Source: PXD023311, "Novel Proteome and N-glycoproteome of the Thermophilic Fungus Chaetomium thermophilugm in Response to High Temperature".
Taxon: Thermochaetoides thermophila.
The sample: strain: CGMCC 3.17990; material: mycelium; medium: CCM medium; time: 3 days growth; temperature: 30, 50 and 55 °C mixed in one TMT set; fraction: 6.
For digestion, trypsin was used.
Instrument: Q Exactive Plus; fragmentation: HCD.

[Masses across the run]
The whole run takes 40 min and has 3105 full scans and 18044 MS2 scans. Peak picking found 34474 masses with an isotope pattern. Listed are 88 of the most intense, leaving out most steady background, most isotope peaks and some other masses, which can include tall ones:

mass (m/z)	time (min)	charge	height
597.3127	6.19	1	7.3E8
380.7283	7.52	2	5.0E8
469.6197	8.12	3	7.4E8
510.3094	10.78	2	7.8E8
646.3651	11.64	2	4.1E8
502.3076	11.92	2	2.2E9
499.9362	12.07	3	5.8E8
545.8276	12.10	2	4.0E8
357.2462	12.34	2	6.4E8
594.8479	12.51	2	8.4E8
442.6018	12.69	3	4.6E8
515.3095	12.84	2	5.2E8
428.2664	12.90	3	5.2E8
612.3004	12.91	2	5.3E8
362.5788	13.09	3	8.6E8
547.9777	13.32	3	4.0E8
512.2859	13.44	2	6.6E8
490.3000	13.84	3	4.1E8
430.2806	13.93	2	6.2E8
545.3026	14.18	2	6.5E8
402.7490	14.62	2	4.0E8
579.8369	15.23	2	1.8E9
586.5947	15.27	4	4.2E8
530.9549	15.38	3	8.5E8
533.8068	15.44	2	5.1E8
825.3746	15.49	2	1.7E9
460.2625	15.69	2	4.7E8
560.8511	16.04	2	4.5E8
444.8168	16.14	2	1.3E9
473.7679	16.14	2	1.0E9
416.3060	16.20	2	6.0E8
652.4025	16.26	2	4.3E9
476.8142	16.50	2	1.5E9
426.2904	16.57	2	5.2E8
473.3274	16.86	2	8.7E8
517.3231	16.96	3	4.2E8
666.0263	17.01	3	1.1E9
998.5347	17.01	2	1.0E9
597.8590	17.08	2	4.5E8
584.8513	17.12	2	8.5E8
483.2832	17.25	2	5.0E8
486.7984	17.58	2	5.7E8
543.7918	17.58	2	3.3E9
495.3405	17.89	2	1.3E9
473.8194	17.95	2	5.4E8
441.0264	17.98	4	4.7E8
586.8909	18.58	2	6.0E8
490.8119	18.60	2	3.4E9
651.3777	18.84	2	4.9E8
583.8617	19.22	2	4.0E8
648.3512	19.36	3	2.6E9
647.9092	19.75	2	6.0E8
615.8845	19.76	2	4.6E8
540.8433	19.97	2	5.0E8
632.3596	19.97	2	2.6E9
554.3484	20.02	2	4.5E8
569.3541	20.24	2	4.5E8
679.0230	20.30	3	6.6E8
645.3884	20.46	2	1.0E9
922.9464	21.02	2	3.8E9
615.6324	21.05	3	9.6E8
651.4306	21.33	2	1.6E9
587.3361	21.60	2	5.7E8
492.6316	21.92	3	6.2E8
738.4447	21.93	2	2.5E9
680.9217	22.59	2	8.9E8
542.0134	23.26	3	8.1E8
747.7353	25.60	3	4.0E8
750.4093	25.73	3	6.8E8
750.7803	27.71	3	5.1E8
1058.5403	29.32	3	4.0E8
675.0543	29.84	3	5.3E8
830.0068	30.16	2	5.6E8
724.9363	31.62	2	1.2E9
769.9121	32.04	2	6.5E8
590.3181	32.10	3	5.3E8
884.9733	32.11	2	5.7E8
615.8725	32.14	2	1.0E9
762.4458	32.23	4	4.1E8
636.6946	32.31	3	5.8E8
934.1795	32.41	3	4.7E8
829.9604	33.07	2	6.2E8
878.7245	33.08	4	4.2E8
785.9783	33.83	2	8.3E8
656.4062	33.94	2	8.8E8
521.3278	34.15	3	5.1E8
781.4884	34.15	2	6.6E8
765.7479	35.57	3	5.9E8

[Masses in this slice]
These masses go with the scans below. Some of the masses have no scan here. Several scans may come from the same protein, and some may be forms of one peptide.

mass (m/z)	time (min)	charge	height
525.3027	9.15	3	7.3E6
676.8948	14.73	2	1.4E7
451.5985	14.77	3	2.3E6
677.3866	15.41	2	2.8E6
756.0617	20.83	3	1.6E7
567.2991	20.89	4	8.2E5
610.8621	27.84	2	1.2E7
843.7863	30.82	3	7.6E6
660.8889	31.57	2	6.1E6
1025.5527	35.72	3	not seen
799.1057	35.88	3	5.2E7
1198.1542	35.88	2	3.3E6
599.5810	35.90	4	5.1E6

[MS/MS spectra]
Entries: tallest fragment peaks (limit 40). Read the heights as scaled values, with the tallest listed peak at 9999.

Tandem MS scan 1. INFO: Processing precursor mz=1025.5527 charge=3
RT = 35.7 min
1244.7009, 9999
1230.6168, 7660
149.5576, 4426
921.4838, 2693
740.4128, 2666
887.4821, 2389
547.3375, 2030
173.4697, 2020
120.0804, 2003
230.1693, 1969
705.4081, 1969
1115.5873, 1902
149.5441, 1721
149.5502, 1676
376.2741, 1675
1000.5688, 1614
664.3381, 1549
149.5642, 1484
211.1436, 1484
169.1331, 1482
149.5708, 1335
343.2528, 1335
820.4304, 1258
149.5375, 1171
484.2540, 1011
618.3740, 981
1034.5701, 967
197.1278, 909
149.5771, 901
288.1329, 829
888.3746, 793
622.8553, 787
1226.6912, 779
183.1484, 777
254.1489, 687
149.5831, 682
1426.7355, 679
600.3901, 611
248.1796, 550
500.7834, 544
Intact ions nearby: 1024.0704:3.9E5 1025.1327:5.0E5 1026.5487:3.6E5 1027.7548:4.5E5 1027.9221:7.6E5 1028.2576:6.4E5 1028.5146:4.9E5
Peak annotations:
mz,ion
1244.70,y10+
1230.62,b9+
921.48,y7+
740.41,b5+
887.48,b6+
547.34,y3+
120.08,imm(F)
230.17,intact tag
705.41,y5+
1115.59,b8+
376.27,y1+
1000.57,b7+
211.14,int(PL)
169.13,int(PV-CO)
343.25,b1+
820.43,y6+
618.37,y4+
1034.57,y8+
197.13,int(PV)
622.86,y10++
1226.69,y10-H2O+
183.15,int(PL-CO)
254.15,int(PVG)
1426.74,b11+
Shortlist:
1. [+229.1629]-LPANDFLDDPVGFTVPLLTDSAGNK[+229.1629] (prob. 0.99)
Protein: Tyrosine--tRNA ligase (CTHT_0059090, G0SD63, Chaetomium thermophilum)

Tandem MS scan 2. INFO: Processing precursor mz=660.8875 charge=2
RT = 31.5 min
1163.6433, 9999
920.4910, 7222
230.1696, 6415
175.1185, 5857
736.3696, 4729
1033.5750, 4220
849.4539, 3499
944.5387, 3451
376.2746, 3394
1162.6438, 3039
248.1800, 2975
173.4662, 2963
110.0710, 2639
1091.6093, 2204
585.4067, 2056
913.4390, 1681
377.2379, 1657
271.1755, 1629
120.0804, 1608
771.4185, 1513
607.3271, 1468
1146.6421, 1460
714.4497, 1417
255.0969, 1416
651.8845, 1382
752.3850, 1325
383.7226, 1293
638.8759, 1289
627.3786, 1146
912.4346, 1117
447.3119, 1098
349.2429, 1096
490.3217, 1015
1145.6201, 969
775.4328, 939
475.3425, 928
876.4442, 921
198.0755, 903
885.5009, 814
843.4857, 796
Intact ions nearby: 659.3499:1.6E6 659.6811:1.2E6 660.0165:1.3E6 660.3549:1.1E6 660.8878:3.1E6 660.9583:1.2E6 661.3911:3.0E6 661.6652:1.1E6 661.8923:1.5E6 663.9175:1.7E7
Peak annotations:
mz,ion
920.49,b6+
230.17,intact tag
175.12,y1+
736.37,b4+
1033.58,b7+
849.45,b5+
944.54,y8+
585.41,y5+
377.24,b1+
271.18,y2-NH3+
120.08,imm(F)
607.33,b3+
714.45,y6+
651.88,p-H2O++
349.24,a1+
843.49,y7+
Shortlist:
1. [+229.1629]-FTEELALLR (prob. 0.99)
Protein: Large ribosomal subunit protein mL50 (CTHT_0044990, G0S991, Chaetomium thermophilum)

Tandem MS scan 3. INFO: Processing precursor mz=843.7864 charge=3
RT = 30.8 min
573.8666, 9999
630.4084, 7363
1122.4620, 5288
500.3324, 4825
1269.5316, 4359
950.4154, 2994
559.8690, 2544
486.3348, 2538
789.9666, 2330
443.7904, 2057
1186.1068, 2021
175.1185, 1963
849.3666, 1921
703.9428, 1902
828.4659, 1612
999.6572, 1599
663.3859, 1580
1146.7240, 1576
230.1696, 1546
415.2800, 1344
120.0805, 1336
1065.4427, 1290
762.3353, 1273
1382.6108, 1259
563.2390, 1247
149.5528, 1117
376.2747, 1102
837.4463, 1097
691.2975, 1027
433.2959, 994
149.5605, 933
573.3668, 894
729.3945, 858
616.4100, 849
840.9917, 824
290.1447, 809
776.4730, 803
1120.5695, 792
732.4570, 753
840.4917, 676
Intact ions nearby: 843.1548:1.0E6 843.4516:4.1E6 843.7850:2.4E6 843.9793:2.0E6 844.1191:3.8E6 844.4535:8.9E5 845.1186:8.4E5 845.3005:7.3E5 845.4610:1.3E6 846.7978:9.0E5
Peak annotations:
mz,ion
573.87,b6++
630.41,b7++
1122.46,y11+
500.33,b5++
1269.53,y12+
950.42,y9+
789.97,b10++
443.79,b4++
175.12,y1+
849.37,y8+
703.94,b8++
999.66,b5+
1146.72,b6+
230.17,intact tag
415.28,b3++
120.08,imm(F)
1065.44,y10+
762.34,y7+
1382.61,y13+
563.24,y5+
837.45,p-H2O+++
691.30,y6+
840.99,b11++ 13C
290.14,y2+
732.46,b9++
840.49,b11++
Shortlist:
1. [+229.1629]-K[+229.1629]LEGLFLFGDTSAQGSEDR with an M+1 precursor (prob. 0.99)
Protein: Large ribosomal subunit protein mL50 (CTHT_0044990, G0S991, Chaetomium thermophilum)

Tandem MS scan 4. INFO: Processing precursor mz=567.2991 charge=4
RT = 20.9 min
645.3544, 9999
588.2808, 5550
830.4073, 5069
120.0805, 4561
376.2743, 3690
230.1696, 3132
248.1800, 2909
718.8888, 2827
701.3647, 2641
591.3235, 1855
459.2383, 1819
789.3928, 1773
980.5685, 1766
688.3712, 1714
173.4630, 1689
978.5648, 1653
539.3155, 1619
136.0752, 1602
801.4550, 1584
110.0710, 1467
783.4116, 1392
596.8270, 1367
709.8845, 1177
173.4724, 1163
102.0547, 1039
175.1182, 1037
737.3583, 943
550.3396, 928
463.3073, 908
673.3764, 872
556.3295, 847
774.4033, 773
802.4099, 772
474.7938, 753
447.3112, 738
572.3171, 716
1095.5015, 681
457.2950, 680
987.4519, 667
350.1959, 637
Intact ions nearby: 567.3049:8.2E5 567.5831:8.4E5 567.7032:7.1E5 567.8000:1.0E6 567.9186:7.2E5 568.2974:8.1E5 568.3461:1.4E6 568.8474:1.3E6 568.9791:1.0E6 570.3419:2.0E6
Peak annotations:
mz,ion
645.35,y9++
588.28,b4+
830.41,b6+
120.08,imm(F)
230.17,intact tag
718.89,y10++
701.36,b5+
591.32,y5+
459.24,b3+
539.32,y7++
136.08,imm(Y)
783.41,y11++
596.83,y8++
709.88,y10-H2O++
102.05,imm(E)
175.12,y1+
774.40,y11-H2O++
802.41,a6+
474.79,y6++
Shortlist:
1. [+229.1629]-GGDEIEFPDEK[+229.1629]PGYVR (prob. 0.99)
Protein: Tyrosine--tRNA ligase (CTHT_0059090, G0SD63, Chaetomium thermophilum)

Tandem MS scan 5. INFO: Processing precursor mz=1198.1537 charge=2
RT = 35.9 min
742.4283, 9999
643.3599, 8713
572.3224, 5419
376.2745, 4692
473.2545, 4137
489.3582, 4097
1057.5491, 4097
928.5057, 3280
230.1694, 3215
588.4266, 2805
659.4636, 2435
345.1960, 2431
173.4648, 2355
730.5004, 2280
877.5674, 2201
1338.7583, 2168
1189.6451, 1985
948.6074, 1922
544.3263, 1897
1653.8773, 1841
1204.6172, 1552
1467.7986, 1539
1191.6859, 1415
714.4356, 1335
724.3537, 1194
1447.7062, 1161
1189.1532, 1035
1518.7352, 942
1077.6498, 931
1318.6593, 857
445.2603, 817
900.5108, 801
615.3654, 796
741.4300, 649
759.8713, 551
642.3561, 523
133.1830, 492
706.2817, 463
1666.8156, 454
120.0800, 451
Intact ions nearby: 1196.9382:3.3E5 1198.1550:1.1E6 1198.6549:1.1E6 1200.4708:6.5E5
Peak annotations:
mz,ion
742.43,b5+
643.36,b4+
572.32,b3+
376.27,y1+
473.25,b2+
489.36,y2+
1057.55,b7+
928.51,b6+
230.17,intact tag
588.43,y3+
659.46,y4+
345.20,b1+
730.50,y5+
877.57,y6+
1338.76,y10+
1189.65,p-NH3++
948.61,y7+
544.33,a3+
1653.88,y12+
1204.62,b8+
1467.80,y11+
1191.69,y9+
714.44,a5+
1447.71,b10+
1189.15,p-H2O++
1518.74,b11+
1077.65,y8+
1318.66,b9+
445.26,a2+
900.51,a6+
615.37,a4+
120.08,imm(F)
Shortlist:
1. [+229.1629]-DQVAVWEFNEAFAAVIK[+229.1629] (prob. 0.99)
Protein: acetyl-CoA C-acetyltransferase (CTHT_0034340, G0S665, Chaetomium thermophilum)

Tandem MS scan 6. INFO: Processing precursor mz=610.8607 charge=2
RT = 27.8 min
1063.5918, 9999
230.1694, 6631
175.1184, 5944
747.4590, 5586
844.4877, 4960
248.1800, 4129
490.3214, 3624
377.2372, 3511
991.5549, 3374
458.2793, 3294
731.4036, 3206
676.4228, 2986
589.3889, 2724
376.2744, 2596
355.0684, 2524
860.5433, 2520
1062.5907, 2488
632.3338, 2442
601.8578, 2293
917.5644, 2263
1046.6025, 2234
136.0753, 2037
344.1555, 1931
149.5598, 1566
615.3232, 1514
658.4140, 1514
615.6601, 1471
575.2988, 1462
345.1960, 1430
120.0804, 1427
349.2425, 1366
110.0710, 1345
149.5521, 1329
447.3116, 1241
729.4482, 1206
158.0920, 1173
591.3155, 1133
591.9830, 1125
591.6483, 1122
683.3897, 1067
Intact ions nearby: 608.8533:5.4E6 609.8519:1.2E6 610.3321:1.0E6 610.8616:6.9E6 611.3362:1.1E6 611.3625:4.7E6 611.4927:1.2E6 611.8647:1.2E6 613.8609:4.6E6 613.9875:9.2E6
Peak annotations:
mz,ion
230.17,intact tag
175.12,y1+
747.46,b5+
844.49,y8+
490.32,b2+
377.24,b1+
731.40,y7+
676.42,b4+
589.39,b3+
860.54,b6+
632.33,y6+
601.86,p-H2O++
917.56,b7+
1046.60,b8+
344.16,y3-NH3+
658.41,b4-H2O+
120.08,imm(F)
349.24,a1+
729.45,b5-H2O+
158.09,y1-NH3+
Shortlist:
1. [+229.1629]-FLVSALGER (prob. 0.99)
Protein: von willebrand factor (VWF) type A domain-containing protein (CTHT_0026150, G0S6B4, Chaetomium thermophilum)

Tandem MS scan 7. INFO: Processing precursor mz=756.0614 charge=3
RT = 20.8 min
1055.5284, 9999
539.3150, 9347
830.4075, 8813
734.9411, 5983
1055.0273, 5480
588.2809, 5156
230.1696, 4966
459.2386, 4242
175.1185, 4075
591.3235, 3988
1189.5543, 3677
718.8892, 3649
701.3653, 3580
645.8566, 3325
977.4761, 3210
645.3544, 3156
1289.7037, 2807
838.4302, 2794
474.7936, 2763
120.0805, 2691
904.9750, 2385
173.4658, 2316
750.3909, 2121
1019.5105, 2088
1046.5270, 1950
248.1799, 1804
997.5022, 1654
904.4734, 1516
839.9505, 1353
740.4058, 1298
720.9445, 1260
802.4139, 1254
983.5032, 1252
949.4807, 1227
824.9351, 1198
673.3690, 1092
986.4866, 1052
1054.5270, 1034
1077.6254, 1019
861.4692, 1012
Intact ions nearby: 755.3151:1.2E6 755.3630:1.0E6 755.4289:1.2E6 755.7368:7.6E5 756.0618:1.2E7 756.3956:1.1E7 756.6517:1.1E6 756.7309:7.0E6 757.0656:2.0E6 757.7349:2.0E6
Same neutral mass as scan 4, in a different charge state and at about the same time. The peaks in common include scan 4's b5+, b6+, y1+, y5+, y6++, y7++, y9++ and y10++.
Peak annotations:
mz,ion
539.32,y7++
830.41,b6+
588.28,b4+
230.17,intact tag
459.24,b3+
175.12,y1+
591.32,y5+
1189.55,b9+
718.89,y10++
701.37,b5+
645.86,y9++ 13C
977.48,b7+
645.35,y9++
1289.70,y9+
838.43,b11++
474.79,y6++
120.08,imm(F)
904.98,y13++ 13C
750.39,p-NH3+++
1046.53,b15++
904.47,y13++
839.95,y12++
802.41,a6+
949.48,a7+
673.37,a5+
1077.63,y7+
Shortlist:
1. [+229.1629]-GGDEIEFPDEK[+229.1629]PGYVR (prob. 0.99)
Protein: Tyrosine--tRNA ligase (CTHT_0059090, G0SD63, Chaetomium thermophilum)

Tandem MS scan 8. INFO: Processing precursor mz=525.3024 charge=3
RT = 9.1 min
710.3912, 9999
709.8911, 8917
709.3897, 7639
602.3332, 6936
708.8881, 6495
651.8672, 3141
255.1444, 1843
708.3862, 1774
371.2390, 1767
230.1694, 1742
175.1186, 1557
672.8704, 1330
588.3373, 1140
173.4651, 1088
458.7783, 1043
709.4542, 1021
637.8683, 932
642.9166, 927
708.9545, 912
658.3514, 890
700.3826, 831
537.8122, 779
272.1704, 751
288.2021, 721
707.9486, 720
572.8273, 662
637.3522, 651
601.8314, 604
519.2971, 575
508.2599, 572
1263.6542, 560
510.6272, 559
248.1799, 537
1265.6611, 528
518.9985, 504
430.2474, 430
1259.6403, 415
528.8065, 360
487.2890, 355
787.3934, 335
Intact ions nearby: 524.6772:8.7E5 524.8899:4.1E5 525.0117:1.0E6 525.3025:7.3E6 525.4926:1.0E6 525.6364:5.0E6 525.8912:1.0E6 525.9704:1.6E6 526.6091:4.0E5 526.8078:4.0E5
Peak annotations:
mz,ion
602.33,b7++
651.87,b8++
255.14,y2-NH3+
371.24,y3+
230.17,intact tag
175.12,y1+
458.78,b4++
658.35,y6+
537.81,b6++
272.17,y2+
572.83,y8++
637.35,y9++
519.30,p-H2O+++
430.25,b2+
528.81,b6-H2O++
487.29,b5++
787.39,y7+
Shortlist:
1. [+229.1629]-AEK[+229.1629]EGTEVPR (prob. 0.99)
Protein: Large ribosomal subunit protein mL50 (CTHT_0044990, G0S991, Chaetomium thermophilum)

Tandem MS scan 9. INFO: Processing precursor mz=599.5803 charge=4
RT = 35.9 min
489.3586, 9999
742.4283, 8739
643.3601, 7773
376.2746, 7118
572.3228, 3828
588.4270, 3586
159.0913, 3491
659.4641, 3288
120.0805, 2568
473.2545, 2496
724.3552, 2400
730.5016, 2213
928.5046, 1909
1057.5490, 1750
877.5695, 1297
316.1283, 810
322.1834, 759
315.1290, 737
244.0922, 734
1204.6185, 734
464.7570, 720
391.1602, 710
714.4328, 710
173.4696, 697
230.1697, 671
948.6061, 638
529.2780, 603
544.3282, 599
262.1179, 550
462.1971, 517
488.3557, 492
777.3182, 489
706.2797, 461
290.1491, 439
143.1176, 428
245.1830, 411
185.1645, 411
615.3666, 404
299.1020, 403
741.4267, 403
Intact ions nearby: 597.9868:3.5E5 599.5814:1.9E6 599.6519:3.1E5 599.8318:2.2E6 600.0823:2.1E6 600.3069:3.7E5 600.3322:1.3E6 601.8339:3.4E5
Same neutral mass as scan 5, in a different charge state and at about the same time. Shared peaks include that scan's b8+, y1+, y2+, y3+, y4+, y5+, y6+ and y7+.
Peak annotations:
mz,ion
489.36,y2+
742.43,b5+
643.36,b4+
376.27,y1+
572.32,b3+
588.43,y3+
159.09,imm(W)
659.46,y4+
120.08,imm(F)
473.25,b2+
730.50,y5+
928.50,b6+
1057.55,b7+
877.57,y6+
316.13,int(WE)
315.13,int(NEA)
244.09,int(NE)
1204.62,b8+
391.16,int(EFN)
714.43,a5+
230.17,intact tag
948.61,y7+
544.33,a3+
262.12,int(FN)
462.20,int(FNEA)
290.15,int(AFA)
245.18,y2++
615.37,a4+
Shortlist:
1. [+229.1629]-DQVAVWEFNEAFAAVIK[+229.1629] (prob. 0.99)
Protein: acetyl-CoA C-acetyltransferase (CTHT_0034340, G0S665, Chaetomium thermophilum)

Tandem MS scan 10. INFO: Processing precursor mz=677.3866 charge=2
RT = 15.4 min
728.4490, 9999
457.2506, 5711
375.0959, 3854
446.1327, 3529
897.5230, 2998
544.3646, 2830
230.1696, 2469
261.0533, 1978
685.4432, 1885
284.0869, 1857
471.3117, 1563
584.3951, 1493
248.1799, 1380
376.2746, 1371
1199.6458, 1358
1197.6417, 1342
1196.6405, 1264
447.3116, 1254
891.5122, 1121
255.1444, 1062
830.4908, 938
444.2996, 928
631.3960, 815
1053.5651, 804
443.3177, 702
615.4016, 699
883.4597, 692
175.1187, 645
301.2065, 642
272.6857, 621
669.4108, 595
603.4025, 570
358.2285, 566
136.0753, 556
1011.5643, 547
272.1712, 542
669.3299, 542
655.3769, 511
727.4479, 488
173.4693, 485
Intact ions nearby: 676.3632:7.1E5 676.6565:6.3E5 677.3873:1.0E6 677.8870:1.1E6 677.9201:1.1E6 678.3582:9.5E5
Peak annotations:
mz,ion
457.25,y4+
897.52,b7+
230.17,intact tag
685.44,b5+
471.31,b3+
584.40,b4+
255.14,y2-NH3+
1053.57,y10+
443.32,a3+
883.46,y8+
175.12,y1+
301.21,b1+
358.23,b2+
1011.56,b8+
272.17,y2+
669.33,y6+
Shortlist:
1. [+229.1629]-AGIITPN[+0.9840]NAPR (prob. 0.99)
Protein: Tyrosine--tRNA ligase (CTHT_0059090, G0SD63, Chaetomium thermophilum)

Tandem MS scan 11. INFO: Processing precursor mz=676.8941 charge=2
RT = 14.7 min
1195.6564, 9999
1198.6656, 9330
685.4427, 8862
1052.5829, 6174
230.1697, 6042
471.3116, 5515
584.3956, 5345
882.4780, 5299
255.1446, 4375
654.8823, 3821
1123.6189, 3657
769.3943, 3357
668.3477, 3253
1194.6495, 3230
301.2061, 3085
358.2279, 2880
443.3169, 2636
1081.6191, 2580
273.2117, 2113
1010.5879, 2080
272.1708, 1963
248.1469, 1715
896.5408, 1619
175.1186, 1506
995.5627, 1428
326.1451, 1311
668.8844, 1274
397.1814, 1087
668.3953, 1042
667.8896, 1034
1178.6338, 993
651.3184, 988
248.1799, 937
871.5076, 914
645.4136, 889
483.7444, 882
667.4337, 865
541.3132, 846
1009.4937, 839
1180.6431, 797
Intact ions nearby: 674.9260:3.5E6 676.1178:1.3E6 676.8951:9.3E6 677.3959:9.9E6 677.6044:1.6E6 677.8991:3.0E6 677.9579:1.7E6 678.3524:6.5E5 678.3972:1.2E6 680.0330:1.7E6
Relative to scan 10, this peptide measures about 0.99 Da lighter. The peaks in common include scan 10's b1+, b2+, b3+, b4+, b5+, y1+ and y2+. Moved by the same mass: that scan's b7+ to 896.54, b8+ to 1010.59, y6+ to 668.35, y8+ to 882.48, y10+ to 1052.58.
Peak annotations:
mz,ion
685.44,b5+
1052.58,y10+
230.17,intact tag
471.31,b3+
584.40,b4+
882.48,y8+
255.14,y2-NH3+
769.39,y7+
668.35,y6+
301.21,b1+
358.23,b2+
443.32,a3+
1081.62,b9+
273.21,a1+
1010.59,b8+
272.17,y2+
896.54,b7+
175.12,y1+
995.56,y9+
326.15,int(PNN)
397.18,int(PNNA)
668.40,p-H2O++ 13C
667.89,p-H2O++
651.32,y6-NH3+
667.43,b5-H2O+
Shortlist:
1. [+229.1629]-AGIITPNNAPR (prob. 0.99)
Protein: Tyrosine--tRNA ligase (CTHT_0059090, G0SD63, Chaetomium thermophilum)

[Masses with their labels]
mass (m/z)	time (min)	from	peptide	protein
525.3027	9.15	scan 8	[+229.1629]-AEK[+229.1629]EGTEVPR	Large ribosomal subunit protein mL50 (G0S991)
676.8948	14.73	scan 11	[+229.1629]-AGIITPNNAPR	Tyrosine--tRNA ligase (G0SD63)
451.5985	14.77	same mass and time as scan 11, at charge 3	[+229.1629]-AGIITPNNAPR	Tyrosine--tRNA ligase (G0SD63)
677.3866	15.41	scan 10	[+229.1629]-AGIITPN[+0.9840]NAPR	Tyrosine--tRNA ligase (G0SD63)
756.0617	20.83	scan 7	[+229.1629]-GGDEIEFPDEK[+229.1629]PGYVR	Tyrosine--tRNA ligase (G0SD63)
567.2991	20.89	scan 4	[+229.1629]-GGDEIEFPDEK[+229.1629]PGYVR	Tyrosine--tRNA ligase (G0SD63)
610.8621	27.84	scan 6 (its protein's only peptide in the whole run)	[+229.1629]-FLVSALGER	von willebrand factor (VWF) type A domain-containing protein (G0S6B4) (rests on one peptide)
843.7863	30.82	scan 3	[+229.1629]-K[+229.1629]LEGLFLFGDTSAQGSEDR with an M+1 precursor	Large ribosomal subunit protein mL50 (G0S991)
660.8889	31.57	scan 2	[+229.1629]-FTEELALLR	Large ribosomal subunit protein mL50 (G0S991)
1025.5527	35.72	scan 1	[+229.1629]-LPANDFLDDPVGFTVPLLTDSAGNK[+229.1629]	Tyrosine--tRNA ligase (G0SD63)
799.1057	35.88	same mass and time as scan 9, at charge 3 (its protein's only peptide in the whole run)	[+229.1629]-DQVAVWEFNEAFAAVIK[+229.1629]	acetyl-CoA C-acetyltransferase (G0S665) (rests on one peptide)
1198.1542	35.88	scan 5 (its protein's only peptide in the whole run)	[+229.1629]-DQVAVWEFNEAFAAVIK[+229.1629]	acetyl-CoA C-acetyltransferase (G0S665) (rests on one peptide)
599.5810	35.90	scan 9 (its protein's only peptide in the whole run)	[+229.1629]-DQVAVWEFNEAFAAVIK[+229.1629]	acetyl-CoA C-acetyltransferase (G0S665) (rests on one peptide)

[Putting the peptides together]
- Scans 1, 4, 7, 10 and 11: 3 peptides of Tyrosine--tRNA ligase (CTHT_0059090, G0SD63, Chaetomium thermophilum). These scans cover residues 298-322, 438-448 and 607-622 of its 648 residues.
- Scans 2, 3 and 8: 3 peptides of Large ribosomal subunit protein mL50 (CTHT_0044990, G0S991, Chaetomium thermophilum). These scans cover residues 260-269, 1030-1048 and 1109-1117 of its 1139 residues.